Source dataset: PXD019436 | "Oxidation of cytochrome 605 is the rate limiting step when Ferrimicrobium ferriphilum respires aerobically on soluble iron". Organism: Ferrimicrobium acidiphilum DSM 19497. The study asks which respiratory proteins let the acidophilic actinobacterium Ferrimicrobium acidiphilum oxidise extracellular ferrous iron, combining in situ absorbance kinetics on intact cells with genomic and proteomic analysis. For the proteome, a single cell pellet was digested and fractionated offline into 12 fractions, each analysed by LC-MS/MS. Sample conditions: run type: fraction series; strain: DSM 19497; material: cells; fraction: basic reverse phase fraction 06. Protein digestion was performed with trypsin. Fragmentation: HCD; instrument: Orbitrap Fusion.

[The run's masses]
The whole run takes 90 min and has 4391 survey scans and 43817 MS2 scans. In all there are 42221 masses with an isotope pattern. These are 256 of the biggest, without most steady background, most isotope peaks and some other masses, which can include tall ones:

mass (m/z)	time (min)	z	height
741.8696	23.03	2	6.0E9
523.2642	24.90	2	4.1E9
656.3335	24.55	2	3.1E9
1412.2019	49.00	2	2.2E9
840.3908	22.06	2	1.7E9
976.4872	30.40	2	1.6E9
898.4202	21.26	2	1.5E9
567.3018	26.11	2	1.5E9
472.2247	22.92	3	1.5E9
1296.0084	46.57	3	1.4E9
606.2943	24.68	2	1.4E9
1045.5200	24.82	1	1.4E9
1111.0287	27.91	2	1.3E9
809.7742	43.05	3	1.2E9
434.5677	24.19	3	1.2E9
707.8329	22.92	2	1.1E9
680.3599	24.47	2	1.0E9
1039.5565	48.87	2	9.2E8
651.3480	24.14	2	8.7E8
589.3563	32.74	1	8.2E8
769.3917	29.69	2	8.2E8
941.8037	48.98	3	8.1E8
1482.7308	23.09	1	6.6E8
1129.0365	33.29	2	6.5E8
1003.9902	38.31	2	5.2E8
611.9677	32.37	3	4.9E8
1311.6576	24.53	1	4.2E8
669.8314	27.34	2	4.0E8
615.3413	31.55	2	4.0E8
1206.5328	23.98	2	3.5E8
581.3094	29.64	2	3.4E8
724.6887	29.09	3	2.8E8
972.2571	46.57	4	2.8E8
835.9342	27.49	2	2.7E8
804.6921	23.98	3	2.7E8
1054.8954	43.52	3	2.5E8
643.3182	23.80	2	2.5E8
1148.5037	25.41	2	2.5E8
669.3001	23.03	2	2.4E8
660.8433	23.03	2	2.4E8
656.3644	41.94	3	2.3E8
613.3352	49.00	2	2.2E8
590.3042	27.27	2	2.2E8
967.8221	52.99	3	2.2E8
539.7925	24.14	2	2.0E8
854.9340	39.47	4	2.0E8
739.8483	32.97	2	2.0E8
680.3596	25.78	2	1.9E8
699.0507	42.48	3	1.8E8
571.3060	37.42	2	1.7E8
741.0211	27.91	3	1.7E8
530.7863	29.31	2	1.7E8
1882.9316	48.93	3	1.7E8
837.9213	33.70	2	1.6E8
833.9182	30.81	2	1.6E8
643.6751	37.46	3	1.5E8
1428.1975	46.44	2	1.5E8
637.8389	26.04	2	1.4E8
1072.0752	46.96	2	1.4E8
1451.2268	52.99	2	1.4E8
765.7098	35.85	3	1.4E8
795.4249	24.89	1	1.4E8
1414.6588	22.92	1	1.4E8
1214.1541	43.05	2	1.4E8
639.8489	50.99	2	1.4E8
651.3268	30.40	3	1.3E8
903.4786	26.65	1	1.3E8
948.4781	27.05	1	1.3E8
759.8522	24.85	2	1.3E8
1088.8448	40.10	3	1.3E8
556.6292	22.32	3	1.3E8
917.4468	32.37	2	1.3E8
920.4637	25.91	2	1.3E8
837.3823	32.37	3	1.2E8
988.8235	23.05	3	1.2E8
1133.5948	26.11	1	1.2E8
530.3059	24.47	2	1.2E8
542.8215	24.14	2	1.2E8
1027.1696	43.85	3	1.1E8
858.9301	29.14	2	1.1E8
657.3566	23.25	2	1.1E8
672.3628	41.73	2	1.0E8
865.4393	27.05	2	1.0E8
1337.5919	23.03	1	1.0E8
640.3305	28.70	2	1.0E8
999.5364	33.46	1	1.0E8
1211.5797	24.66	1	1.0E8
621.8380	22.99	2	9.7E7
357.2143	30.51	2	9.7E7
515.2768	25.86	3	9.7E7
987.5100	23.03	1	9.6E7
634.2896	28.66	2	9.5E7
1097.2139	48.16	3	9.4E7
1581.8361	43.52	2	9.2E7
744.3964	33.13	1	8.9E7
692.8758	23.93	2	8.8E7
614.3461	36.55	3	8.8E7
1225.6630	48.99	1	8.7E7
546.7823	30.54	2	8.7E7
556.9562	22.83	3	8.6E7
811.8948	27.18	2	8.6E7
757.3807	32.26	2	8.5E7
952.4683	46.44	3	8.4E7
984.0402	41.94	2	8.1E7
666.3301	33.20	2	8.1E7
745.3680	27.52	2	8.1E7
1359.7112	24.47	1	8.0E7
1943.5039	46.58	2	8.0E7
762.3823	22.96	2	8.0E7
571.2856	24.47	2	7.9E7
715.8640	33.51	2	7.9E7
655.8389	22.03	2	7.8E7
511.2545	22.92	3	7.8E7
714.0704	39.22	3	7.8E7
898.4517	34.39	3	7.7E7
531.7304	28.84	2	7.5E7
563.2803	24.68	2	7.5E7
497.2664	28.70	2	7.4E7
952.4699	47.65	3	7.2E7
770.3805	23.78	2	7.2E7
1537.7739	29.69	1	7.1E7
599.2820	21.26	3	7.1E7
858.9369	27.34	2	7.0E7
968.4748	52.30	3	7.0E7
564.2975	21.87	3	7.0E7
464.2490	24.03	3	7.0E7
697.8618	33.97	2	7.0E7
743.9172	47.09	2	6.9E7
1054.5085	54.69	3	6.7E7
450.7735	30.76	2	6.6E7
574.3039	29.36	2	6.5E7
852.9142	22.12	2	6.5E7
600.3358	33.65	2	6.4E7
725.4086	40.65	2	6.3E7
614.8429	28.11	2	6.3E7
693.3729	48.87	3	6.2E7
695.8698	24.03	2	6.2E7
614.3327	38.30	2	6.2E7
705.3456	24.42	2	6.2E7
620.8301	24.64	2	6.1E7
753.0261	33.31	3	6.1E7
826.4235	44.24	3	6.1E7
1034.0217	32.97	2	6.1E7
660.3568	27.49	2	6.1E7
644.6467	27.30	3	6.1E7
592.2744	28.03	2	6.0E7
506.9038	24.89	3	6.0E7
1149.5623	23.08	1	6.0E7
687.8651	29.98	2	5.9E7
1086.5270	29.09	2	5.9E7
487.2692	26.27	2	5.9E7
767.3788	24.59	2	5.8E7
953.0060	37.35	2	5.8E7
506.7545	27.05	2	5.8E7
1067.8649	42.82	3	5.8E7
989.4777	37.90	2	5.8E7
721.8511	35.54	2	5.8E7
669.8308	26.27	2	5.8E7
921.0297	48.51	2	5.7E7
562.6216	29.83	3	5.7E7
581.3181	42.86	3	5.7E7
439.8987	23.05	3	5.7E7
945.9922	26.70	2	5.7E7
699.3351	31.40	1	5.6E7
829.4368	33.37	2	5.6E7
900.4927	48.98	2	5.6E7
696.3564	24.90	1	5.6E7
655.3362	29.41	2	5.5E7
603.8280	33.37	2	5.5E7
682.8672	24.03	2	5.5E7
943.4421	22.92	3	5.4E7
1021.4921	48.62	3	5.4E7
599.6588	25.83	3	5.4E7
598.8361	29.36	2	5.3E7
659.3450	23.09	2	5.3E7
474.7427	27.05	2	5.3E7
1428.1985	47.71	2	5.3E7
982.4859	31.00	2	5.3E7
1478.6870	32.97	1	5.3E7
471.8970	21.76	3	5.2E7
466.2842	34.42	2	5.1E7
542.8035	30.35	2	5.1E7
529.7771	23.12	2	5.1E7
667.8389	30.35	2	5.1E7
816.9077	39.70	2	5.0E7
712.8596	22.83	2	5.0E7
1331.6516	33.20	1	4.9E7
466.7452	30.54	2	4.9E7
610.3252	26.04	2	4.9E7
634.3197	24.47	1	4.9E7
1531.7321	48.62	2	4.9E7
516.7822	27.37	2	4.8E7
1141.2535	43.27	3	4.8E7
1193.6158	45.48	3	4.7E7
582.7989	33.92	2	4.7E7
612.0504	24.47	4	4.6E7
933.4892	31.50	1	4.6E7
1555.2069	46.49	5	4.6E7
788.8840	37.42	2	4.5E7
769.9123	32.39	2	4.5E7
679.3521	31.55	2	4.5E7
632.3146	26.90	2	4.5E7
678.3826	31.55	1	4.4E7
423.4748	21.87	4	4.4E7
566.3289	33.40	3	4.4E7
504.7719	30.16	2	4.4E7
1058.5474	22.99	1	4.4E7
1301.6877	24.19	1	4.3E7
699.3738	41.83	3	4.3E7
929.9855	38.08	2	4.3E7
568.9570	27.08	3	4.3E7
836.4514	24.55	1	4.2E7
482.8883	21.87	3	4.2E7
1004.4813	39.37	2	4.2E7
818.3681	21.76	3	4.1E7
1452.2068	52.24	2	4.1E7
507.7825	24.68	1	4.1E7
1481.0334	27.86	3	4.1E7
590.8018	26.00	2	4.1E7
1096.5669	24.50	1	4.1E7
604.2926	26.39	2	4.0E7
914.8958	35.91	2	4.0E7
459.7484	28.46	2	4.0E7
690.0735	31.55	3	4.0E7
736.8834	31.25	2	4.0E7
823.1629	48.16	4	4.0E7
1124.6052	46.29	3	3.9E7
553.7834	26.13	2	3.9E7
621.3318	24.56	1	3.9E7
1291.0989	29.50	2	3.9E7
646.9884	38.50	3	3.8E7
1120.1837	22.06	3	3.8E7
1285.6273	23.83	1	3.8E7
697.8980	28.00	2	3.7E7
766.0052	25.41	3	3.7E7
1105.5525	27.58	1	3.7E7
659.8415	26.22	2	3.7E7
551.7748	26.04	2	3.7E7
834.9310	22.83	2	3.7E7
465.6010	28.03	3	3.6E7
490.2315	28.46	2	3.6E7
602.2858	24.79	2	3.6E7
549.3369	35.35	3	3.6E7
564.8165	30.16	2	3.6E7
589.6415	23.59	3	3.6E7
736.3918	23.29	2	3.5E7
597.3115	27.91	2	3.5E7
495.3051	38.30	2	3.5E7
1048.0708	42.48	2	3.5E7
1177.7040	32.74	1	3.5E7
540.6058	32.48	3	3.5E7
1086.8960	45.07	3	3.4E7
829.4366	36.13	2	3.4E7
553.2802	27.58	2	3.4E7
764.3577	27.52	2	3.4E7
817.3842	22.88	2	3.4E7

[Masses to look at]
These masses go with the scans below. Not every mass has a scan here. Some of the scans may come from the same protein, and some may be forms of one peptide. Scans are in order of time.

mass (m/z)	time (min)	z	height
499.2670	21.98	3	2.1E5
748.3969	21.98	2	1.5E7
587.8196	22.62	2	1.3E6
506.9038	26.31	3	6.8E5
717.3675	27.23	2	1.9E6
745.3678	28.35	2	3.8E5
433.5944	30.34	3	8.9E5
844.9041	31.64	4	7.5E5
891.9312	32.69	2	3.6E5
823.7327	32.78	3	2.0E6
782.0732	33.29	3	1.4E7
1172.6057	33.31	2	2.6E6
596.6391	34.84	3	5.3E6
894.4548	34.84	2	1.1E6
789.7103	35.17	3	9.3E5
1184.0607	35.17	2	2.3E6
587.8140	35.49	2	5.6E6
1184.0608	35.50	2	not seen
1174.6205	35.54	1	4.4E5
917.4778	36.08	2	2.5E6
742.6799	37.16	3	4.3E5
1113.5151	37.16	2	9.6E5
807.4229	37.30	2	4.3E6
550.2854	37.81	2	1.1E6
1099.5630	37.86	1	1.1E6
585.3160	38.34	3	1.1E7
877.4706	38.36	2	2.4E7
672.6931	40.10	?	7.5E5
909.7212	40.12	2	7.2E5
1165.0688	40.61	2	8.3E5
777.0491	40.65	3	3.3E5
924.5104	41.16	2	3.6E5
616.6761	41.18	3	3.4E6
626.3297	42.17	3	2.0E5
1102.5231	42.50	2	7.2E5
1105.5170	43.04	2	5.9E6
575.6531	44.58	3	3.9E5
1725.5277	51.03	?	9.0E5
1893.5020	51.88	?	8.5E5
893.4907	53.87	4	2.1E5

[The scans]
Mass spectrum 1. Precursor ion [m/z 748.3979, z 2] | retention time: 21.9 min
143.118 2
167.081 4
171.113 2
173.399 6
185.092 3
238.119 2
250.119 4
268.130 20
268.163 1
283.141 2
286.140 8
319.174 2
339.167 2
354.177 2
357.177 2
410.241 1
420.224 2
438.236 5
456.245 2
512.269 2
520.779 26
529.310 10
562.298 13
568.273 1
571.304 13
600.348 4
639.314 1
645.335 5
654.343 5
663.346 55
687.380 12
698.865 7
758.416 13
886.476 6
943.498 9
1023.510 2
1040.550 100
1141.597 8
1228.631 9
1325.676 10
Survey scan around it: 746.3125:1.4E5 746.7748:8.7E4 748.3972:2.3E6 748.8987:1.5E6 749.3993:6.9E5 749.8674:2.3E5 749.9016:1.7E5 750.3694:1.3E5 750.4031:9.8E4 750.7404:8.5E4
Rank 1: VAPSTPGQASAPIGSR
Match confidence: very high
Not ruled out: -
Source protein: Uncharacterized protein (FEAC_24840, A0A0D8FRN5)
Identified fragments: y3 = 319.174; y5 = 529.310; y6 = 600.348; y7 = 687.380; y8 = 758.416; y9 = 886.476; y10 = 943.498; y11 = 1040.550; y11++ = 520.779; y12 = 1141.597; y12++ = 571.304; y13 = 1228.631; y14 = 1325.676; y14++ = 663.346; y15++ = 698.865; b2 = 171.113; b3 = 268.163; b5 = 456.245; y11-NH3++ = 512.269; y12-H2O++ = 562.298; y14-H2O++ = 654.343; b5-H2O = 438.236; a2 = 143.118; int(PS-H2O) = 167.081; int(PS) = 185.092; int(PST-H2O) = 268.130; int(PGQ) = 283.141; int(PST) = 286.140; int(PGQA) = 354.177; int(APST) = 357.177; int(PSTPGQ) = 568.273

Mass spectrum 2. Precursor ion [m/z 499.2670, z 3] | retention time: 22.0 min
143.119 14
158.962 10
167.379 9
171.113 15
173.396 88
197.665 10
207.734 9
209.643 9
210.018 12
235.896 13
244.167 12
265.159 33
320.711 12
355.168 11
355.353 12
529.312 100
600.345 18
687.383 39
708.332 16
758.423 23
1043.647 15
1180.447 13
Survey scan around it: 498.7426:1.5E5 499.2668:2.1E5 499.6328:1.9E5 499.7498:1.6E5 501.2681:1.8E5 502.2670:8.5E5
Same neutral mass as scan 1, in a different charge state and at about the same time. Shared peaks include that scan's b2, y5, y6, y7 and y8.
Rank 1: VAPSTPGQASAPIGSR
Match confidence: high
Not ruled out: -
Source protein: Uncharacterized protein (FEAC_24840, A0A0D8FRN5)
Identified fragments: y5 = 529.312; y5++ = 265.159; y6 = 600.345; y7 = 687.383; y8 = 758.423; b2 = 171.113; a2 = 143.119

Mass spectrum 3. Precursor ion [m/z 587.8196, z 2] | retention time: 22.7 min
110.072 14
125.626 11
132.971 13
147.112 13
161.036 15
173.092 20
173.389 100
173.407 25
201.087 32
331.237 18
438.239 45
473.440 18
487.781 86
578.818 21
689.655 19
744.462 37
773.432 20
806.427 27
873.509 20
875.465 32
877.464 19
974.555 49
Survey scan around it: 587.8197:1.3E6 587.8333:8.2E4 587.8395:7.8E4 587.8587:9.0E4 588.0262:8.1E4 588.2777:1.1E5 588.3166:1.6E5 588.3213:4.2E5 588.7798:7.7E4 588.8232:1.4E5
Rank 1: AETEGKVELAK
Match confidence: very high
Not ruled out: -
Source protein: Thioredoxin (trxA1, A0A0D8FWZ9)
Identified fragments: y1 = 147.112; y3 = 331.237; y7 = 744.462; y8 = 873.509; y9 = 974.555; y9++ = 487.781; b2 = 201.087; a2 = 173.092; prec-H2O++ = 578.818

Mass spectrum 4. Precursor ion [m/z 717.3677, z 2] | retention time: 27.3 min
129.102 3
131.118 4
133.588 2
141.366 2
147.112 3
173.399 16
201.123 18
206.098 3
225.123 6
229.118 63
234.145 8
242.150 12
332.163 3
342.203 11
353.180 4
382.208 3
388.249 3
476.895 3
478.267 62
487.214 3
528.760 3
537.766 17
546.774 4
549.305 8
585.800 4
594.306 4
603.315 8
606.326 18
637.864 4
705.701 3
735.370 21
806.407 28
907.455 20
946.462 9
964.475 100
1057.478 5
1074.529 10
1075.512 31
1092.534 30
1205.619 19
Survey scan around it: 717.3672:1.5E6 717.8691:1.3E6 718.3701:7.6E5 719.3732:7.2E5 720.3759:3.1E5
Rank 1: VEIQGTAEGAPFSK
Match confidence: very high
Not ruled out: -
Source protein: Ribonuclease PH (rph, A0A0D8FXU6)
Identified fragments: y1 = 147.112; y2 = 234.145; y4 = 478.267; y5 = 549.305; y6 = 606.326; y7 = 735.370; y8 = 806.407; y9 = 907.455; y10 = 964.475; y11 = 1092.534; y11++ = 546.774; y12 = 1205.619; y12++ = 603.315; b2 = 229.118; b3 = 342.203; y1-H2O = 129.102; y10-H2O = 946.462; y11-H2O = 1074.529; y11-NH3 = 1075.512; y11-H2O++ = 537.766; y12-H2O++ = 594.306; a2 = 201.123; int(IQ) = 242.150; int(PFS) = 332.163

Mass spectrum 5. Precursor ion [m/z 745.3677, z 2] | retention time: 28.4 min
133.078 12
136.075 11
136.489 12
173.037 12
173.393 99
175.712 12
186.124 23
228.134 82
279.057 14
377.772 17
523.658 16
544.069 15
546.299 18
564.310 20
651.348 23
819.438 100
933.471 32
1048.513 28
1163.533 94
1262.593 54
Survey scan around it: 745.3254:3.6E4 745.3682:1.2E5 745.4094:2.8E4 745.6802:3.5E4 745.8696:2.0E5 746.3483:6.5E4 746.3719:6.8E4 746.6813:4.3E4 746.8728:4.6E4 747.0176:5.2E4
Rank 1: INVDDNPASAQAFK
Match confidence: very high
Not ruled out: -
Source protein: Thioredoxin (trxA1, A0A0D8FWZ9)
Identified fragments: y5 = 564.310; y6 = 651.348; y8 = 819.438; y9 = 933.471; y10 = 1048.513; y11 = 1163.533; y12 = 1262.593; b2 = 228.134

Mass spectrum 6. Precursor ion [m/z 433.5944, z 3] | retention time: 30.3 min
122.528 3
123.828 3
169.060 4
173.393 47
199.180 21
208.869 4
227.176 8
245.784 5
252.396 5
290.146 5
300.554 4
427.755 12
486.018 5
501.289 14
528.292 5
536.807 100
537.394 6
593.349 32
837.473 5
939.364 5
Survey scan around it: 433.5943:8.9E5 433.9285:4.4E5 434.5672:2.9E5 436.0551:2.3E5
Rank 1: LLAFALRPQNR
Match confidence: high
Not ruled out: -
Source protein: SEC-C motif protein (FEAC_18260, A0A0D8FU32)
Identified fragments: y7++ = 427.755; y8++ = 501.289; y9++ = 536.807; y10++ = 593.349; b2 = 227.176; y7-NH3 = 837.473; y9-NH3++ = 528.292; a2 = 199.180

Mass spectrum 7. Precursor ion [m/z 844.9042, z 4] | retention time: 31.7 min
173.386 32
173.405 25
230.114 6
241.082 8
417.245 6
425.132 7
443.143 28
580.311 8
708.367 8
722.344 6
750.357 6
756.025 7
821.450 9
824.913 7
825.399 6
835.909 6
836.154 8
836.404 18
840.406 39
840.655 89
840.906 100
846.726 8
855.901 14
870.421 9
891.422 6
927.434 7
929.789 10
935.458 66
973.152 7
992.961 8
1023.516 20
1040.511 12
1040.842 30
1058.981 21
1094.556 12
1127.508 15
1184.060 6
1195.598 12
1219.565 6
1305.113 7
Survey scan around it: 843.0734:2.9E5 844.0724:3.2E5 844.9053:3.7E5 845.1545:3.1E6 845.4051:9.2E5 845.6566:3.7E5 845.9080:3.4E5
Rank 1: QESDLPVAVALHPDGHPDSTDTASDIQYAAQK
Match confidence: very high
Not ruled out: -
Source protein: Methylenetetrahydrofolate reductase (metF, A0A0D8FTE4)
Identified fragments: y4 = 417.245; y5 = 580.311; y6 = 708.367; y7 = 821.450; y9 = 1023.516; y10 = 1094.556; y11 = 1195.598; y16++ = 855.901; y20++ = 1058.981; y21++ = 1127.508; y22++ = 1184.060; y23++ = 1219.565; y27+++ = 935.458; y28+++ = 973.152; y30+++ = 1040.511; b8 = 840.406; b2-NH3 = 241.082; b4-NH3 = 443.143; b16-H2O++ = 824.913; b16-NH3++ = 825.399; a2 = 230.114; prec-NH3++++ = 840.655; prec-NH3++++ 13C = 840.906; y30+++ 13C = 1040.842

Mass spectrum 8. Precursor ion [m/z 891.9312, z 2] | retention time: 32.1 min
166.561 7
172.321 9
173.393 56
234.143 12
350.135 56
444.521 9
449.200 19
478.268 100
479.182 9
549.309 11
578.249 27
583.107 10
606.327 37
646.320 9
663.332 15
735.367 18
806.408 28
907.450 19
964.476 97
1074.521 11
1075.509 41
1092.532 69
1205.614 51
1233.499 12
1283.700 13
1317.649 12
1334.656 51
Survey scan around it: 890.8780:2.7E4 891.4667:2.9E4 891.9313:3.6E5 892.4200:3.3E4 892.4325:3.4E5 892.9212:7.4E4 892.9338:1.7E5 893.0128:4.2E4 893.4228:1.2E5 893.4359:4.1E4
Relative to scan 4, this peptide measures about 349.13 Da heavier. Shared peaks include that scan's y5, y6, y7, y8, y9, y10, y11 and y12. Moved by the same mass: scan 4's b2 to 578.249 (b5 here).
Rank 1: GEYVEIQGTAEGAPFSK
Match confidence: very high
Not ruled out: -
Source protein: Ribonuclease PH (rph, A0A0D8FXU6)
Identified fragments: y2 = 234.143; y4 = 478.268; y5 = 549.309; y6 = 606.327; y7 = 735.367; y8 = 806.408; y9 = 907.450; y10 = 964.476; y11 = 1092.532; y12 = 1205.614; y13 = 1334.656; b3 = 350.135; b4 = 449.200; b5 = 578.249; y11-H2O = 1074.521; y11-NH3 = 1075.509; y13-NH3 = 1317.649

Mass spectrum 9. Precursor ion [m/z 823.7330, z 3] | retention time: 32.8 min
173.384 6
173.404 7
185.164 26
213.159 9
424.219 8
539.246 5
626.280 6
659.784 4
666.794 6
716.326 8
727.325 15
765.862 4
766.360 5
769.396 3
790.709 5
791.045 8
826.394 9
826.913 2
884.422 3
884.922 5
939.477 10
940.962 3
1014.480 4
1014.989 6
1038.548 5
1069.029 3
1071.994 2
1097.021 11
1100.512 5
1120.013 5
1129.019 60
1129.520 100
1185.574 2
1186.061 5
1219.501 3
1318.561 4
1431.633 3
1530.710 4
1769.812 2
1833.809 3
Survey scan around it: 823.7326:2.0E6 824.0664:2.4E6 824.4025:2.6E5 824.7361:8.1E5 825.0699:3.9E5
Rank 1: VIGGDM(+15.99)LDDDREVVLVTSN(+0.98)GYGK
Match confidence: very high
Not ruled out: -
Source protein: DNA topoisomerase (ATP-hydrolyzing) (gyrA, A0A0D8FTI6)
Identified fragments: y4 = 424.219; y5 = 539.246; y6 = 626.280; y7 = 727.325; y8 = 826.394; y9 = 939.477; y10 = 1038.548; y14++ = 769.396; y15++ = 826.913; y16++ = 884.422; y17++ = 940.962; y18++ = 1014.480; y19++ = 1071.994; y20++ = 1100.512; y21++ = 1129.019; y22++ = 1185.574; y22+++ = 790.709; b2 = 213.159; b12++ = 666.794; b13 = 1431.633; b13++ = 716.326; b14 = 1530.710; b14++ = 765.862; y21-CH4SO++ = 1097.021; y21-H2O++ = 1120.013; b19-NH3++ = 1014.989; a2 = 185.164; b14++ 13C = 766.360; y22+++ 13C = 791.045; y16++ 13C = 884.922; y21++ 13C = 1129.520

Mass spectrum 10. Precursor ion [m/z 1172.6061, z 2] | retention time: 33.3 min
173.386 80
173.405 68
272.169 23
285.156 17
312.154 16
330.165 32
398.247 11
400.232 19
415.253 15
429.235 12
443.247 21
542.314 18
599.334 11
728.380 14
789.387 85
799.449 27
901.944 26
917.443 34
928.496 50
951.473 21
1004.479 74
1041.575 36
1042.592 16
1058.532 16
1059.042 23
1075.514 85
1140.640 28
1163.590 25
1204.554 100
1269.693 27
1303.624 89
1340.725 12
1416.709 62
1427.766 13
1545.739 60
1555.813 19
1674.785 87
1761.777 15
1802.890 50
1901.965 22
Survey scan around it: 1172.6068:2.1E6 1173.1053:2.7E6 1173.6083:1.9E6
Rank 1: LDTIVKEELVEASQPYEQPR
Match confidence: very high
Not ruled out: -
Source protein: DNA topoisomerase (ATP-hydrolyzing) (gyrA, A0A0D8FTI6)
Identified fragments: y2 = 272.169; y3 = 400.232; y6 = 789.387; y7 = 917.443; y8 = 1004.479; y9 = 1075.514; y10 = 1204.554; y11 = 1303.624; y12 = 1416.709; y13 = 1545.739; y14 = 1674.785; y15 = 1802.890; y15++ = 901.944; y16 = 1901.965; y16++ = 951.473; y18++ = 1058.532; b3 = 330.165; b4 = 443.247; b5 = 542.314; b7 = 799.449; b8 = 928.496; b9 = 1041.575; b10 = 1140.640; b11 = 1269.693; b12 = 1340.725; b13 = 1427.766; b14 = 1555.813; b3-H2O = 312.154; a4 = 415.253; prec-H2O++ = 1163.590; int(DTIV) = 429.235; y18++ 13C = 1059.042

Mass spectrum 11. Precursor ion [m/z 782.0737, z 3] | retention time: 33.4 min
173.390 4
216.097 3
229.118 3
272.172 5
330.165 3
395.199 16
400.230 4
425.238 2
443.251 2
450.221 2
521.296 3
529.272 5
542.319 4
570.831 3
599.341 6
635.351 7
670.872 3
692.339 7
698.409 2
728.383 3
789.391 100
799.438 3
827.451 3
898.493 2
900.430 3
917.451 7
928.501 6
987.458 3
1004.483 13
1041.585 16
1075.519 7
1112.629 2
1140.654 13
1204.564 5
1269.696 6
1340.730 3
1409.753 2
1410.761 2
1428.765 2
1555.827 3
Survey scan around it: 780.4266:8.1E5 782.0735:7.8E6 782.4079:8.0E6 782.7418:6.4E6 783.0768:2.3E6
The same neutral mass as scan 10, at another charge and at about the same time. Recurring here: scan 10's b14, y2, y3, y6, y7, y8, y9 and y10.
Rank 1: LDTIVKEELVEASQPYEQPR
Match confidence: very high
Not ruled out: -
Source protein: DNA topoisomerase (ATP-hydrolyzing) (gyrA, A0A0D8FTI6)
Identified fragments: y2 = 272.172; y3 = 400.230; y4 = 529.272; y5 = 692.339; y6 = 789.391; y6++ = 395.199; y7 = 917.451; y8 = 1004.483; y9 = 1075.519; y10 = 1204.564; b2 = 229.118; b3 = 330.165; b4 = 443.251; b5 = 542.319; b8 = 928.501; b9 = 1041.585; b9++ = 521.296; b10 = 1140.654; b10++ = 570.831; b11 = 1269.696; b11++ = 635.351; b12 = 1340.730; b12++ = 670.872; b14 = 1555.827; y7-NH3 = 900.430; y7-H2O++ = 450.221; y8-NH3 = 987.458; b4-H2O = 425.238; b13-H2O = 1409.753; int(SQ) = 216.097; b13-H2O 13C = 1410.761

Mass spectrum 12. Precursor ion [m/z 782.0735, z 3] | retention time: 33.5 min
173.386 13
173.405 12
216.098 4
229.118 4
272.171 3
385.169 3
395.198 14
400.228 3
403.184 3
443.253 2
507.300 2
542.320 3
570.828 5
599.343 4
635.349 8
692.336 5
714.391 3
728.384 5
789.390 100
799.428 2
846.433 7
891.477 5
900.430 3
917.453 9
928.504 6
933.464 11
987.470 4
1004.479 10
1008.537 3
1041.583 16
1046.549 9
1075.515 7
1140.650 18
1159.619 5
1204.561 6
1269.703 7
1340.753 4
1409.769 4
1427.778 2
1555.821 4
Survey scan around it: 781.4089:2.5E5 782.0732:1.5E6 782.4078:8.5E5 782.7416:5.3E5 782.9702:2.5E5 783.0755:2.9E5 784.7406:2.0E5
The same precursor as scan 11 and at about the same time. Recurring here: that scan's y3, y5, y6, y6++, y7, y8, y9 and y10.
Rank 1: LDTIVKEELVEASQPYEQPR
Match confidence: very high
Not ruled out: -
Source protein: DNA topoisomerase (ATP-hydrolyzing) (gyrA, A0A0D8FTI6)
Identified fragments: y2 = 272.171; y3 = 400.228; y5 = 692.336; y6 = 789.390; y6++ = 395.198; y7 = 917.453; y8 = 1004.479; y9 = 1075.515; y10 = 1204.561; b2 = 229.118; b4 = 443.253; b5 = 542.320; b8 = 928.504; b9 = 1041.583; b10 = 1140.650; b10++ = 570.828; b11 = 1269.703; b11++ = 635.349; b12 = 1340.753; b13 = 1427.778; b13++ = 714.391; b14 = 1555.821; y7-NH3 = 900.430; y8-NH3 = 987.470; b13-H2O = 1409.769; int(SQ) = 216.098
Probably co-isolated: TDSVILSGEALTEAR [z=2] - b4 = 403.184; y8 = 846.433; y9 = 933.464; y10 = 1046.549

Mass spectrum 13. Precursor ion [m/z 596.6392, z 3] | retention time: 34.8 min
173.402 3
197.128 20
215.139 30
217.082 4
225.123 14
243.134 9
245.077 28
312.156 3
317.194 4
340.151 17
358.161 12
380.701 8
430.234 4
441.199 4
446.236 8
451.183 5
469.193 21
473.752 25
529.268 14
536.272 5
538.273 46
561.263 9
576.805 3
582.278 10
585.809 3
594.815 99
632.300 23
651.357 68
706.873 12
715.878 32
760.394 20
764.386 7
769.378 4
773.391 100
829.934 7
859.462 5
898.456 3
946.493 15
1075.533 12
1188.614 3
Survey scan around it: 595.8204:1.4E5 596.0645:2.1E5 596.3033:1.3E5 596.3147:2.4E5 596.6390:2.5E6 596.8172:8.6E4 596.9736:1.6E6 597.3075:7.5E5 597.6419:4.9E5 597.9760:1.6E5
Rank 1: ELDELLESVKADEAAR
Match confidence: very high
Not ruled out: -
Source protein: Thioredoxin (trxA1, A0A0D8FWZ9)
Identified fragments: y3 = 317.194; y4 = 446.236; y5 = 561.263; y6 = 632.300; y7 = 760.394; y7++ = 380.701; y8 = 859.462; y8++ = 430.234; y9 = 946.493; y9++ = 473.752; y10 = 1075.533; y10++ = 538.273; y11 = 1188.614; y11++ = 594.815; y12++ = 651.357; y13++ = 715.878; y14++ = 773.391; y15++ = 829.934; b2 = 243.134; b3 = 358.161; y10-H2O++ = 529.268; y11-H2O++ = 585.809; y13-H2O++ = 706.873; y14-H2O++ = 764.386; b2-H2O = 225.123; b3-H2O = 340.151; b4-H2O = 469.193; b5-H2O = 582.278; a2 = 215.139; int(ES) = 217.082; int(DE) = 245.077

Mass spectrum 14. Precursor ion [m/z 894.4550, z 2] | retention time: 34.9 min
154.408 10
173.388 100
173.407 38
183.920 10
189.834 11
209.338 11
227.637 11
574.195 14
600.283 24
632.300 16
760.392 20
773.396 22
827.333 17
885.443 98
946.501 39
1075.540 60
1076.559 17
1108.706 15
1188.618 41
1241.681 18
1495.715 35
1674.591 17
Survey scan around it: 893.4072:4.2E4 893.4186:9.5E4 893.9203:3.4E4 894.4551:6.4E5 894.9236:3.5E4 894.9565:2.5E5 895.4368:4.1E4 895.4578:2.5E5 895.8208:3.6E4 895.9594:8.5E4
Same neutral mass as scan 13, in a different charge state and at about the same time. Recurring here: scan 13's y6, y7, y9, y10, y11 and y14++.
Rank 1: ELDELLESVKADEAAR
Match confidence: high
Not ruled out: -
Source protein: Thioredoxin (trxA1, A0A0D8FWZ9)
Identified fragments: y6 = 632.300; y7 = 760.392; y9 = 946.501; y10 = 1075.540; y11 = 1188.618; y14++ = 773.396; b5 = 600.283; prec-H2O++ = 885.443

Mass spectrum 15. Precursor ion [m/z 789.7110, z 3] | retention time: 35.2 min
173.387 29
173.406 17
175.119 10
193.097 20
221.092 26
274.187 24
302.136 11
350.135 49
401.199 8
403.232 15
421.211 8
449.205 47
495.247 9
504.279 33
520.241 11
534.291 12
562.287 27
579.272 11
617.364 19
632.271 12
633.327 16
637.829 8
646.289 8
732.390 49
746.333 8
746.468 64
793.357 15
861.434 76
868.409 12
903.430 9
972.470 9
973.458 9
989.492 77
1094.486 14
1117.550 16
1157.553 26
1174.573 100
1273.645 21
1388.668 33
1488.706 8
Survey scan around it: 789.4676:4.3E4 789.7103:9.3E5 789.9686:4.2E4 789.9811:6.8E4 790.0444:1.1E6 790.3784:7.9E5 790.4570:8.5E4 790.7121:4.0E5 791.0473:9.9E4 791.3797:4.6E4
Rank 1: GYEVIAC(+57.02)SVDVGQQEDLTEVR
Match confidence: very high
Not ruled out: -
Source protein: Argininosuccinate synthase (argG, A0A0D8FSV4)
Identified fragments: y1 = 175.119; y2 = 274.187; y3 = 403.232; y4 = 504.279; y5 = 617.364; y6 = 732.390; y7 = 861.434; y8 = 989.492; y8++ = 495.247; y9 = 1117.550; y10 = 1174.573; y11 = 1273.645; y12 = 1388.668; y16++ = 903.430; b2 = 221.092; b3 = 350.135; b4 = 449.205; b5 = 562.287; b6 = 633.327; b7 = 793.357; b10 = 1094.486; y8-NH3 = 972.470; y10-NH3 = 1157.553; y10-NH3++ = 579.272; a2 = 193.097; a4 = 421.211; a5 = 534.291; int(SVD) = 302.136

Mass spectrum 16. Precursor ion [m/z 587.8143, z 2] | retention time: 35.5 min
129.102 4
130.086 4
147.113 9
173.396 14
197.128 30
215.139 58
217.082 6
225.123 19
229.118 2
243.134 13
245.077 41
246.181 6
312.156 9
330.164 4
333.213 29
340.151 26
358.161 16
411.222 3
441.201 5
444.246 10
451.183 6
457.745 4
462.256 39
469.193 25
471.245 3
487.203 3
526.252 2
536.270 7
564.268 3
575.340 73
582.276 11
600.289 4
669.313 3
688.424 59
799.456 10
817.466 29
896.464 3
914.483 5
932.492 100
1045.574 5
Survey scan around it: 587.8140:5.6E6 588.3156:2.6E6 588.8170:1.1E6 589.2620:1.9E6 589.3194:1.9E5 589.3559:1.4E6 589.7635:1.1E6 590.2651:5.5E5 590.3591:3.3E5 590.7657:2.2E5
Compared with scan 14, the neutral mass is about 613.28 Da lighter. Recurring here: scan 14's b5. Shifted by that mass: scan 14's y7 to 147.113 (y1 here), y9 to 333.213 (y3 here), y10 to 462.256 (y4 here), y11 to 575.340 (y5 here).
Rank 1: ELDELLESVK
Match confidence: very high
Not ruled out: -
Source protein: Thioredoxin (trxA1, A0A0D8FWZ9)
Identified fragments: y1 = 147.113; y2 = 246.181; y3 = 333.213; y4 = 462.256; y5 = 575.340; y6 = 688.424; y7 = 817.466; y8 = 932.492; y9 = 1045.574; b2 = 243.134; b3 = 358.161; b4 = 487.203; b5 = 600.289; y1-H2O = 129.102; y1-NH3 = 130.086; y4-H2O = 444.246; y7-H2O = 799.456; y8-H2O = 914.483; y8-H2O++ = 457.745; b2-H2O = 225.123; b3-H2O = 340.151; b4-H2O = 469.193; b5-H2O = 582.276; a2 = 215.139; a3 = 330.164; int(ES) = 217.082; int(LD) = 229.118; int(DE) = 245.077; int(LDEL) = 471.245

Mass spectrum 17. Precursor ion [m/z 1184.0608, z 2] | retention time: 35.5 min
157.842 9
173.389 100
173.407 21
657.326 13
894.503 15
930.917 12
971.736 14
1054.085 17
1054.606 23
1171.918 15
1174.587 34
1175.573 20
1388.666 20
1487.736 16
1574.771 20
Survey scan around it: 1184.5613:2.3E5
Rank 1: GYEVIAC(+57.02)SVDVGQQEDLTEVR
Match confidence: low
Not ruled out: -
Source protein: Argininosuccinate synthase (argG, A0A0D8FSV4), if the peptide is right
Identified fragments: y10 = 1174.587; y12 = 1388.666; y13 = 1487.736; y14 = 1574.771

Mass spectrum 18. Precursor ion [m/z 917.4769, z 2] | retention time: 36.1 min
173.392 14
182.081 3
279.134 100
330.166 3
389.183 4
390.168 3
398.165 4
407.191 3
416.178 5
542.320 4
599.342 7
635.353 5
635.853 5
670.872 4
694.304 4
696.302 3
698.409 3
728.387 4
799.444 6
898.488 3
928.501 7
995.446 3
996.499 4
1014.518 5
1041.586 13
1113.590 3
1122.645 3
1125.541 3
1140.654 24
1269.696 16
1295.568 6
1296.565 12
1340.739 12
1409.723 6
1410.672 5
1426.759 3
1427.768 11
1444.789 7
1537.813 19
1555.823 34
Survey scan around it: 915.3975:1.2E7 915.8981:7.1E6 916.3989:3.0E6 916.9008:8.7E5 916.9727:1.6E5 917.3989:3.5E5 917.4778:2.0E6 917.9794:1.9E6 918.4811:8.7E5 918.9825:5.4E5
Against scan 10, the neutral mass is about 510.26 Da lighter. The peaks in common include that scan's b5, b8, b9, b10, b11, b12, b13 and b14. Moved by the same mass: scan 10's y6 to 279.134 (y2 here), y7 to 407.191 (y3 here), y10 to 694.304 (y6 here).
Rank 1: LDTIVKEELVEASQPY
Match confidence: very high
Not ruled out: -
Source protein: DNA topoisomerase (ATP-hydrolyzing) (gyrA, A0A0D8FTI6)
Identified fragments: y1 = 182.081; y2 = 279.134; y3 = 407.191; y6 = 694.304; b3 = 330.166; b5 = 542.320; b8 = 928.501; b9 = 1041.586; b10 = 1140.654; b11 = 1269.696; b11++ = 635.353; b12 = 1340.739; b12++ = 670.872; b13 = 1427.768; b14 = 1555.823; y3-H2O = 389.183; y3-NH3 = 390.168; b10-H2O = 1122.645; b14-H2O = 1537.813; int(EASQ) = 416.178; b11++ 13C = 635.853

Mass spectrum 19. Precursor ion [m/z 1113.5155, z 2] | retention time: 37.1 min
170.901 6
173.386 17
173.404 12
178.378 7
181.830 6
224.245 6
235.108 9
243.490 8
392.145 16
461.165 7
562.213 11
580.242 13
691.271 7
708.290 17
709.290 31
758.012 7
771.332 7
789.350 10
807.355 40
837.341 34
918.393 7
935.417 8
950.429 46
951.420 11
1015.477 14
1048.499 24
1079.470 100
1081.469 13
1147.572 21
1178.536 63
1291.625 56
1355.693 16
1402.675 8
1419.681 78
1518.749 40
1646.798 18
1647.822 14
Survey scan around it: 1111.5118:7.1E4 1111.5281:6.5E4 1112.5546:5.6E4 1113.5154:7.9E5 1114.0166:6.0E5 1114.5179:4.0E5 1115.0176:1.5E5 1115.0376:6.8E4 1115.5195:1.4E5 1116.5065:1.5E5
Rank 1: DFESTQVQLVELQEEM(+15.99)ER
Match confidence: very high
Not ruled out: -
Source protein: DNA topoisomerase (ATP-hydrolyzing) (gyrA, A0A0D8FTI6)
Identified fragments: y4 = 580.242; y5 = 709.290; y6 = 837.341; y7 = 950.429; y8 = 1079.470; y9 = 1178.536; y10 = 1291.625; y11 = 1419.681; y12 = 1518.749; b3 = 392.145; b6 = 708.290; b7 = 807.355; b8 = 935.417; b9 = 1048.499; b10 = 1147.572; b14 = 1646.798; y5-H2O = 691.271; y8-CH4SO = 1015.477; y11-CH4SO = 1355.693; y11-NH3 = 1402.675; b4-H2O = 461.165; b5-H2O = 562.213; b7-H2O = 789.350; b8-NH3 = 918.393; a2 = 235.108

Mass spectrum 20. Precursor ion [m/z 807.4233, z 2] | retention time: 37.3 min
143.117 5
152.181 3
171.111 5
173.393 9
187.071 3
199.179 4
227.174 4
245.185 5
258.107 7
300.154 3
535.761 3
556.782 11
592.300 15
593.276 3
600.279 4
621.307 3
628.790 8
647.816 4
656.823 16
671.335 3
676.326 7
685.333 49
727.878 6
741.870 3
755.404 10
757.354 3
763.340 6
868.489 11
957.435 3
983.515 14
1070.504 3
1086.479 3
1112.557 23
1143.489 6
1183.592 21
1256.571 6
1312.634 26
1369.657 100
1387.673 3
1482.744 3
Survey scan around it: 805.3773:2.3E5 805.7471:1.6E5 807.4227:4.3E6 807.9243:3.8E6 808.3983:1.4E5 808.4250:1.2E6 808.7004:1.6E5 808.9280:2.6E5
Rank 1: LLADRGELDEAEGIL
Match confidence: very high
Not ruled out: -
Source protein: Thioredoxin (trxA1, A0A0D8FWZ9)
Identified fragments: y2 = 245.185; y13 = 1387.673; b2 = 227.174; b7 = 755.404; b8 = 868.489; b9 = 983.515; b10 = 1112.557; b10++ = 556.782; b11 = 1183.592; b11++ = 592.300; b12 = 1312.634; b12++ = 656.823; b13 = 1369.657; b13++ = 685.333; b14 = 1482.744; b14++ = 741.870; b12-H2O++ = 647.816; b13-H2O++ = 676.326; a2 = 199.179; int(GI-CO) = 143.117; int(GI) = 171.111; int(AD) = 187.071; int(AEG) = 258.107; int(LAD) = 300.154

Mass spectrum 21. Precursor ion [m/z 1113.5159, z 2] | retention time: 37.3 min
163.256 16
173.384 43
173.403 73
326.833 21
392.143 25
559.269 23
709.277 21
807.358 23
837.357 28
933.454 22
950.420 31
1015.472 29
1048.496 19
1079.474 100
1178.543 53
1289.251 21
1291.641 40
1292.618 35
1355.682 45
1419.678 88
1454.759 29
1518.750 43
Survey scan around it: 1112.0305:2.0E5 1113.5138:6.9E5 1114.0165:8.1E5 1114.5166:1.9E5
The same precursor as scan 19 and at about the same time. The peaks in common include scan 19's y5, y6, y7, y8, y9, y10, y11 and y12.
Rank 1: DFESTQVQLVELQEEM(+15.99)ER
Match confidence: very high
Not ruled out: -
Source protein: DNA topoisomerase (ATP-hydrolyzing) (gyrA, A0A0D8FTI6)
Identified fragments: y5 = 709.277; y6 = 837.357; y7 = 950.420; y8 = 1079.474; y9 = 1178.543; y10 = 1291.641; y11 = 1419.678; y12 = 1518.750; b3 = 392.143; b7 = 807.358; b9 = 1048.496; y8-CH4SO = 1015.472; y11-CH4SO = 1355.682; y12-CH4SO = 1454.759

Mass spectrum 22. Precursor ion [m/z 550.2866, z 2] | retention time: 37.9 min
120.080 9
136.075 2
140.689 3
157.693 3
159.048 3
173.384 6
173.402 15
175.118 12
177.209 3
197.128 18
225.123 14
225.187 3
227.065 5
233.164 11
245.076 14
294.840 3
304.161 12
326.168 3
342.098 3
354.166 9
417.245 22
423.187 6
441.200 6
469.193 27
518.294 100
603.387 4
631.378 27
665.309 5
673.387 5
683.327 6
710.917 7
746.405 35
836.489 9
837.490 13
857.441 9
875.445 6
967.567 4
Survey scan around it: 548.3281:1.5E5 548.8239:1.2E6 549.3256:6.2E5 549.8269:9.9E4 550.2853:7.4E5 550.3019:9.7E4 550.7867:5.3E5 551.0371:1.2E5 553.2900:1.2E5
Rank 1: (-17.03)-QLEDITLER
Match confidence: very high
Not ruled out: -
Source protein: Argininosuccinate synthase (argG, A0A0D8FSV4)
Identified fragments: y1 = 175.118; y2 = 304.161; y3 = 417.245; y4 = 518.294; y5 = 631.378; y6 = 746.405; y7 = 875.445; b2 = 225.123; b3 = 354.166; b4 = 469.193; b6 = 683.327; y7-H2O = 857.441; b6-H2O = 665.309; a2 = 197.128; a3 = 326.168; a4 = 441.200; int(ED-H2O) = 227.065; int(ED) = 245.076

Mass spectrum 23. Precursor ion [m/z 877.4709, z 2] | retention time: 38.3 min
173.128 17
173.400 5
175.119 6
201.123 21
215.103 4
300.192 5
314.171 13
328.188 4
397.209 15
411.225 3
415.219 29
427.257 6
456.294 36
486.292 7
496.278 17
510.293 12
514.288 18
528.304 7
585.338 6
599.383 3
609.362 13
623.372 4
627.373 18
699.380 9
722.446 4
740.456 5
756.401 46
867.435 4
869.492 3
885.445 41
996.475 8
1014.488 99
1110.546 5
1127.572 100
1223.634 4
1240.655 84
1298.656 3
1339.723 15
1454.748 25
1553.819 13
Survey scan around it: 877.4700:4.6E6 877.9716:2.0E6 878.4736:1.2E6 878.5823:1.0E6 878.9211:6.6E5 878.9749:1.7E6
Rank 1: TVVDVLIEEGNEPALR
Match confidence: very high
Not ruled out: -
Source protein: Thioredoxin (trxA1, A0A0D8FWZ9)
Identified fragments: y1 = 175.119; y4 = 456.294; y5 = 585.338; y6 = 699.380; y7 = 756.401; y8 = 885.445; y9 = 1014.488; y10 = 1127.572; y11 = 1240.655; y12 = 1339.723; y13 = 1454.748; y14 = 1553.819; b2 = 201.123; b3 = 300.192; b4 = 415.219; b5 = 514.288; b6 = 627.373; b7 = 740.456; b8 = 869.492; b12 = 1298.656; y8-H2O = 867.435; y9-H2O = 996.475; y10-NH3 = 1110.546; y11-NH3 = 1223.634; b4-H2O = 397.209; b5-H2O = 496.278; b6-H2O = 609.362; b7-H2O = 722.446; a2 = 173.128; a5 = 486.292; int(VD) = 215.103; int(VVD) = 314.171; int(DVL) = 328.188; int(EPAL) = 411.225; int(VDVL) = 427.257

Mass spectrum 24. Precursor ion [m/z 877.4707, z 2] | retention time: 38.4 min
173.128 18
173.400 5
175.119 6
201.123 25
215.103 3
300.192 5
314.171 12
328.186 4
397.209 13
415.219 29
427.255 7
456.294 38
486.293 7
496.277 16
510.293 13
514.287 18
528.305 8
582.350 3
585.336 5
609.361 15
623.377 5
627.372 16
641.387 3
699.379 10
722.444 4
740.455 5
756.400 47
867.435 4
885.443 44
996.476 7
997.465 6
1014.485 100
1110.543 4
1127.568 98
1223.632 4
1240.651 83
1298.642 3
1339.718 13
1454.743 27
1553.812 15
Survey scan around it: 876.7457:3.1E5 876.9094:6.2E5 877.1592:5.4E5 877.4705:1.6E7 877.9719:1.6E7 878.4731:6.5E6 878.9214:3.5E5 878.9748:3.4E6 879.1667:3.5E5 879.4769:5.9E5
Same precursor as scan 23 and at about the same time. The peaks in common include that scan's y7, y8, y9, y10, y11, y12, y13 and y14.
Rank 1: TVVDVLIEEGNEPALR
Match confidence: very high
Not ruled out: -
Source protein: Thioredoxin (trxA1, A0A0D8FWZ9)
Identified fragments: y1 = 175.119; y4 = 456.294; y5 = 585.336; y6 = 699.379; y7 = 756.400; y8 = 885.443; y9 = 1014.485; y10 = 1127.568; y11 = 1240.651; y12 = 1339.718; y13 = 1454.743; y14 = 1553.812; b2 = 201.123; b3 = 300.192; b4 = 415.219; b5 = 514.287; b6 = 627.372; b7 = 740.455; b12 = 1298.642; y8-H2O = 867.435; y9-H2O = 996.476; y9-NH3 = 997.465; y10-NH3 = 1110.543; y11-NH3 = 1223.632; b4-H2O = 397.209; b5-H2O = 496.277; b6-H2O = 609.361; b7-H2O = 722.444; a2 = 173.128; a5 = 486.293; int(VD) = 215.103; int(VVD) = 314.171; int(DVL) = 328.186; int(VDVL) = 427.255

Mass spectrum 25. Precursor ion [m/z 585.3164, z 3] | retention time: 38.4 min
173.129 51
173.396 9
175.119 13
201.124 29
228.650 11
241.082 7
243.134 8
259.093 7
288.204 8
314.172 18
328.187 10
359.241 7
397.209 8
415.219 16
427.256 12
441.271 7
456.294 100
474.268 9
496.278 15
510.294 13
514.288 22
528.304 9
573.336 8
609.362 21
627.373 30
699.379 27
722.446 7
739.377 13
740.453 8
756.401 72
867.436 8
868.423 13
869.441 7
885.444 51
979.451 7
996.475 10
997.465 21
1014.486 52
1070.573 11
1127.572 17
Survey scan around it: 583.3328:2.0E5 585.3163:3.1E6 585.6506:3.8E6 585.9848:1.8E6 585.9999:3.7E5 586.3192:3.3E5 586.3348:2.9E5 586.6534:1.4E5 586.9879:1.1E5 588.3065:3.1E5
The same neutral mass as scan 23, at another charge and at about the same time. Shared peaks include that scan's b7, y1, y4, y6, y7, y8, y9 and y10.
Rank 1: TVVDVLIEEGNEPALR
Match confidence: very high
Not ruled out: -
Source protein: Thioredoxin (trxA1, A0A0D8FWZ9)
Identified fragments: y1 = 175.119; y2 = 288.204; y3 = 359.241; y4 = 456.294; y4++ = 228.650; y6 = 699.379; y7 = 756.401; y8 = 885.444; y9 = 1014.486; y10 = 1127.572; b2 = 201.124; b4 = 415.219; b5 = 514.288; b6 = 627.373; b7 = 740.453; y7-NH3 = 739.377; y8-H2O = 867.436; y8-NH3 = 868.423; y9-H2O = 996.475; y9-NH3 = 997.465; b4-H2O = 397.209; b5-H2O = 496.278; b6-H2O = 609.362; b7-H2O = 722.446; a2 = 173.129; int(EE-H2O) = 241.082; int(IE) = 243.134; int(EE) = 259.093; int(VVD) = 314.172; int(DVL) = 328.187; int(VDVL) = 427.256; int(DVLI) = 441.271

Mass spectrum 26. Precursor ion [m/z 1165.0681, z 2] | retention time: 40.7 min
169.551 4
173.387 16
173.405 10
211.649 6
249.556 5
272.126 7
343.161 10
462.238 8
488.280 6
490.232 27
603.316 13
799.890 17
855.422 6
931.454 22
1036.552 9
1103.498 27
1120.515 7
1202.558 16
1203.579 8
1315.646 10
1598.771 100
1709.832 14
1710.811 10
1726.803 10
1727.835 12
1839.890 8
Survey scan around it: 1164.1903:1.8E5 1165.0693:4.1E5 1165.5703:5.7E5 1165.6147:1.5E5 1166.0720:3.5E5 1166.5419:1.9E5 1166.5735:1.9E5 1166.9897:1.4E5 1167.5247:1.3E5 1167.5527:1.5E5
Rank 1: DGVAFIQPGEIVGDGADEAQ(+0.98)AIR
Match confidence: high
Not ruled out: -
Source protein: SEC-C motif protein (FEAC_18260, A0A0D8FU32)
Identified fragments: y4 = 488.280; y9 = 931.454; y11 = 1103.498; y12 = 1202.558; y13 = 1315.646; y16 = 1598.771; y16++ = 799.890; y17 = 1726.803; y18 = 1839.890; b3 = 272.126; b4 = 343.161; b5 = 490.232; b6 = 603.316; a5 = 462.238

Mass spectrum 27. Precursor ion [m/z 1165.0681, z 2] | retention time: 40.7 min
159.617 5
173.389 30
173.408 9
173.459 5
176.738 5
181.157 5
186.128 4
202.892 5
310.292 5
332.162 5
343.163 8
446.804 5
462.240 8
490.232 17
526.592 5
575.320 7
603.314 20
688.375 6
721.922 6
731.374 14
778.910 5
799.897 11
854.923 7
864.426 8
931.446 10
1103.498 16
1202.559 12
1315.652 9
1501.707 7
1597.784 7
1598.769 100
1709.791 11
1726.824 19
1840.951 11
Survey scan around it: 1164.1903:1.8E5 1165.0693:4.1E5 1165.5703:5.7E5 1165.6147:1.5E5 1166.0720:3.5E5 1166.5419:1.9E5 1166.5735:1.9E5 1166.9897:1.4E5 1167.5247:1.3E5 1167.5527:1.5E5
Same precursor as scan 26 and at about the same time. Recurring here: that scan's b6, y9, y11, y12, y13, y16, y16++ and y17.
Rank 1: DGVAFIQPGEIVGDGADEAQ(+0.98)AIR
Match confidence: moderate
Not ruled out: -
Source protein: SEC-C motif protein (FEAC_18260, A0A0D8FU32), if the peptide is right
Identified fragments: y6 = 688.375; y9 = 931.446; y11 = 1103.498; y12 = 1202.559; y13 = 1315.652; y15 = 1501.707; y16 = 1598.769; y16++ = 799.897; y17 = 1726.824; b4 = 343.163; b5 = 490.232; b6 = 603.314; b7 = 731.374; y17-NH3 = 1709.791; y17-H2O++ = 854.923; a6 = 575.320

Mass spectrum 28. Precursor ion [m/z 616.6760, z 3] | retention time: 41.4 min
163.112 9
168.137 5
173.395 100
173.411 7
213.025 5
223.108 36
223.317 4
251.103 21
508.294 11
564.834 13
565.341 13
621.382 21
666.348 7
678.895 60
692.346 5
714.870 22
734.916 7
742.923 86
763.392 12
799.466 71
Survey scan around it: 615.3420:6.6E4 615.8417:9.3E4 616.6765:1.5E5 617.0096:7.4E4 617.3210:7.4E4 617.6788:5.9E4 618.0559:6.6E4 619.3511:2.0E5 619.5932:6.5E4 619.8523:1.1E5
Rank 1: SYLQDLLVRPFQGVGR
Match confidence: high
Not ruled out: -
Source protein: SEC-C motif protein (FEAC_18260, A0A0D8FU32)
Identified fragments: y9++ = 508.294; y10++ = 564.834; y11++ = 621.382; y12++ = 678.895; y13++ = 742.923; y14++ = 799.466; b2 = 251.103; a2 = 223.108; y10++ 13C = 565.341

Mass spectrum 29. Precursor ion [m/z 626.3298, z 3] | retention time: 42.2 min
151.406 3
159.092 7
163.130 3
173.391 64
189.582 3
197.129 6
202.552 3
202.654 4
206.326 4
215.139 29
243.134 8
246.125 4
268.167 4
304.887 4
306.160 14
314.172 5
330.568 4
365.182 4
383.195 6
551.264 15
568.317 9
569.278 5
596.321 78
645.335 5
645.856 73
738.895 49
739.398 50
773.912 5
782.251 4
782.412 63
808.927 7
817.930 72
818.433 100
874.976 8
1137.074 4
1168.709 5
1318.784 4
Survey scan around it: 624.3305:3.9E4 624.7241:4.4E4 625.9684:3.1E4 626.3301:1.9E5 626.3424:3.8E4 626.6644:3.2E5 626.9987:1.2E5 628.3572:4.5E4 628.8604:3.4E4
Rank 1: ELASWVGSVFRPIQ(+0.98)MR
Match confidence: high
Not ruled out: -
Source protein: SEC-C motif protein (FEAC_18260, A0A0D8FU32)
Identified fragments: y2 = 306.160; y5 = 645.335; y10++ = 596.321; y11++ = 645.856; y12++ = 738.895; y13++ = 782.412; y14++ = 817.930; b2 = 243.134; b3 = 314.172; y14-H2O++ = 808.927; b4-H2O = 383.195; b5-H2O = 569.278; a2 = 215.139; imm W = 159.092; y12++ 13C = 739.398; y14++ 13C = 818.433

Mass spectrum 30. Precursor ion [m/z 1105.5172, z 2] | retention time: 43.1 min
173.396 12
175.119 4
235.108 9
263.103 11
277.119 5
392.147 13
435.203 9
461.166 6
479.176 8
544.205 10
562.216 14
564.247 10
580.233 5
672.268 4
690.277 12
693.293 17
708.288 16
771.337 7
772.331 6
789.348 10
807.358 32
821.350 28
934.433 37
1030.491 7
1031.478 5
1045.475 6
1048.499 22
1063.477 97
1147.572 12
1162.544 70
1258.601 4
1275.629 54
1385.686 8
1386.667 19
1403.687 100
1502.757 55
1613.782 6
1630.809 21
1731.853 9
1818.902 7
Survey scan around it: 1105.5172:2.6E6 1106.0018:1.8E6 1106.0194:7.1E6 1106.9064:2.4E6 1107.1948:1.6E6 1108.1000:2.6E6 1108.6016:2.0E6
Against scan 19, the neutral mass is about 16.00 Da lighter. Recurring here: that scan's b3, b6, b7, b9 and b10. Moved by the same mass: that scan's y4 to 564.247, y5 to 693.293, y6 to 821.350, y7 to 934.433, y8 to 1063.477.
Rank 1: DFESTQVQLVELQEEMER
Match confidence: very high
Not ruled out: -
Source protein: DNA topoisomerase (ATP-hydrolyzing) (gyrA, A0A0D8FTI6)
Identified fragments: y1 = 175.119; y3 = 435.203; y4 = 564.247; y5 = 693.293; y6 = 821.350; y7 = 934.433; y8 = 1063.477; y9 = 1162.544; y10 = 1275.629; y11 = 1403.687; y12 = 1502.757; y13 = 1630.809; y14 = 1731.853; y15 = 1818.902; b2 = 263.103; b3 = 392.147; b4 = 479.176; b5 = 580.233; b6 = 708.288; b7 = 807.358; b9 = 1048.499; b10 = 1147.572; y8-H2O = 1045.475; y11-H2O = 1385.686; y11-NH3 = 1386.667; y13-NH3 = 1613.782; b4-H2O = 461.166; b5-H2O = 562.216; b6-H2O = 690.277; b7-H2O = 789.348; b9-H2O = 1030.491; b9-NH3 = 1031.478; b11-H2O = 1258.601; a2 = 235.108; int(FE) = 277.119

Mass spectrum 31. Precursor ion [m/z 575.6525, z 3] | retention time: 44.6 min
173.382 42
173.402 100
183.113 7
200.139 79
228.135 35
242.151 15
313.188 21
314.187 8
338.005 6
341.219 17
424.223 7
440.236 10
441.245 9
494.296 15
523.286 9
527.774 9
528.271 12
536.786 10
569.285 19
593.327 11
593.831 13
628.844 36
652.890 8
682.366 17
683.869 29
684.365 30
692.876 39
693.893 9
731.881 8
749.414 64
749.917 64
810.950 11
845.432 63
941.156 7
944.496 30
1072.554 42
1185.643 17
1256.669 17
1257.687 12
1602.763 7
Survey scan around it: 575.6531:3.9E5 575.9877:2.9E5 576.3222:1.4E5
Rank 1: NLLQAIQVYIEHQR
Match confidence: very high
Not ruled out: -
Source protein: DNA topoisomerase (ATP-hydrolyzing) (gyrA, A0A0D8FTI6)
Identified fragments: y3 = 440.236; y4 = 569.285; y5 = 682.366; y6 = 845.432; y7 = 944.496; y8 = 1072.554; y8++ = 536.786; y9 = 1185.643; y9++ = 593.327; y10 = 1256.669; y10++ = 628.844; y11++ = 692.876; y12++ = 749.414; b2 = 228.135; b3 = 341.219; y8-H2O++ = 527.774; y8-NH3++ = 528.271; y11-H2O++ = 683.869; y11-NH3++ = 684.365; b5-NH3 = 523.286; a2 = 200.139; int(LQ) = 242.151; int(LQA) = 313.188; int(QAIQ) = 441.245; y9++ 13C = 593.831; y12++ 13C = 749.917

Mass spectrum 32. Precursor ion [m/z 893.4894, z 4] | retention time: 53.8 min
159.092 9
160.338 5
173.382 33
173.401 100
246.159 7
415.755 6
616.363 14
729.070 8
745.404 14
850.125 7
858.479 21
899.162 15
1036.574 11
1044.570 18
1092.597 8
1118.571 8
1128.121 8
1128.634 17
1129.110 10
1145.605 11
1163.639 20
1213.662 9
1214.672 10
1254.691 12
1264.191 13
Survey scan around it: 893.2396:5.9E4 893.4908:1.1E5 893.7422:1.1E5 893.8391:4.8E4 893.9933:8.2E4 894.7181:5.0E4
Rank 1: VLSKPGDLLILDEPTNHLDLAAVTWLEAWLAR as its M+1 isotope
Match confidence: high
Not ruled out: -
Source protein: Putative ABC transporter ATP-binding protein YjjK (yjjK, A0A0D8FV61)
Identified fragments: y2 = 246.159; y5 = 616.363; y6 = 745.404; y7 = 858.479; y8 = 1044.570; y9 = 1145.605; b20++ = 1092.597; b21++ = 1128.121; b22++ = 1163.639; b24-H2O++ = 1254.691; imm W = 159.092

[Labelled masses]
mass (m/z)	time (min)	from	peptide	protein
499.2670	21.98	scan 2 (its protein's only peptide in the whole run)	VAPSTPGQASAPIGSR	Uncharacterized protein (A0A0D8FRN5) (rests on one peptide)
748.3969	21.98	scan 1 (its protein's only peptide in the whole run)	VAPSTPGQASAPIGSR	Uncharacterized protein (A0A0D8FRN5) (rests on one peptide)
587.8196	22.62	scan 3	AETEGKVELAK	trxA1
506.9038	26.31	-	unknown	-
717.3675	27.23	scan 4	VEIQGTAEGAPFSK	rph
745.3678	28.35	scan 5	INVDDNPASAQAFK	trxA1
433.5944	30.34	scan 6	LLAFALRPQNR	SEC-C motif protein (A0A0D8FU32)
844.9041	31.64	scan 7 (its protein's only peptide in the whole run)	QESDLPVAVALHPDGHPDSTDTASDIQYAAQK	metF (rests on one peptide)
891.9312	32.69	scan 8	GEYVEIQGTAEGAPFSK	rph
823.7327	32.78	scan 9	VIGGDM(+15.99)LDDDREVVLVTSN(+0.98)GYGK	gyrA
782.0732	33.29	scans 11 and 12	LDTIVKEELVEASQPYEQPR	gyrA
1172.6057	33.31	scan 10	LDTIVKEELVEASQPYEQPR	gyrA
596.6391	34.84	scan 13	ELDELLESVKADEAAR	trxA1
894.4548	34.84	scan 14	ELDELLESVKADEAAR	trxA1
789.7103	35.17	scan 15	GYEVIAC(+57.02)SVDVGQQEDLTEVR	argG
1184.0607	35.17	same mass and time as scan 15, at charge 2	GYEVIAC(+57.02)SVDVGQQEDLTEVR	argG
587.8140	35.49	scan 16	ELDELLESVK	trxA1
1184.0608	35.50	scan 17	GYEVIAC(+57.02)SVDVGQQEDLTEVR (uncertain)	argG, if the peptide is right
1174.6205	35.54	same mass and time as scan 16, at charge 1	ELDELLESVK	trxA1
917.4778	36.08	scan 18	LDTIVKEELVEASQPY	gyrA
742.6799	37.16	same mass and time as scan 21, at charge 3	DFESTQVQLVELQEEM(+15.99)ER	gyrA
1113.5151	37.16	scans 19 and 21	DFESTQVQLVELQEEM(+15.99)ER	gyrA
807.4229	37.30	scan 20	LLADRGELDEAEGIL	trxA1
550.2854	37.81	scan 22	(-17.03)-QLEDITLER	argG
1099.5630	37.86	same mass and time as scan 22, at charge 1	(-17.03)-QLEDITLER	argG
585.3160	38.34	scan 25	TVVDVLIEEGNEPALR	trxA1
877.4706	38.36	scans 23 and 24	TVVDVLIEEGNEPALR	trxA1
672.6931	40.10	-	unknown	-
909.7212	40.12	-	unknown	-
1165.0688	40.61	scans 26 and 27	DGVAFIQPGEIVGDGADEAQ(+0.98)AIR	SEC-C motif protein (A0A0D8FU32)
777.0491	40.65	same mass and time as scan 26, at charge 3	DGVAFIQPGEIVGDGADEAQ(+0.98)AIR	SEC-C motif protein (A0A0D8FU32)
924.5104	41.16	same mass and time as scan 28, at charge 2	SYLQDLLVRPFQGVGR	SEC-C motif protein (A0A0D8FU32)
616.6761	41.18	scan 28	SYLQDLLVRPFQGVGR	SEC-C motif protein (A0A0D8FU32)
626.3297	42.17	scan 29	ELASWVGSVFRPIQ(+0.98)MR	SEC-C motif protein (A0A0D8FU32)
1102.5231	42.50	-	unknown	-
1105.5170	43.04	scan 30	DFESTQVQLVELQEEMER	gyrA
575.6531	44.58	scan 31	NLLQAIQVYIEHQR	gyrA
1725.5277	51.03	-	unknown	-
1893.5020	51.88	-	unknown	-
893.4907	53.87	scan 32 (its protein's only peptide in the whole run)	VLSKPGDLLILDEPTNHLDLAAVTWLEAWLAR as its M+1 isotope	yjjK (rests on one peptide)

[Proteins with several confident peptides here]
- Scans 3, 5, 13, 14, 16, 20, 23, 24 and 25: 6 peptides of Thioredoxin (trxA1, A0A0D8FWZ9). These scans cover residues 47-71, 111-126, 145-159 and 193-208 of its 237 residues.
- Scans 4 and 8: 2 peptides of Ribonuclease PH (rph, A0A0D8FXU6). These scans cover residues 197-213 of its 243 residues.
- Scans 6, 26, 28 and 29: 4 peptides of SEC-C motif protein (FEAC_18260, A0A0D8FU32). These scans cover residues 164-186, 411-426, 461-471 and 617-632 of its 837 residues. Scan 27 may belong here too.
- Scans 9, 10, 11, 12, 18, 19, 21, 30 and 31: 5 peptides of DNA topoisomerase (ATP-hydrolyzing) (gyrA, A0A0D8FTI6). These scans cover residues 7-24, 350-363, 469-488 and 703-725 of its 820 residues.
- Scans 15 and 22: 2 peptides of Argininosuccinate synthase (argG, A0A0D8FSV4). These scans cover residues 27-47 and 282-290 of its 397 residues. Scan 17 may belong here too.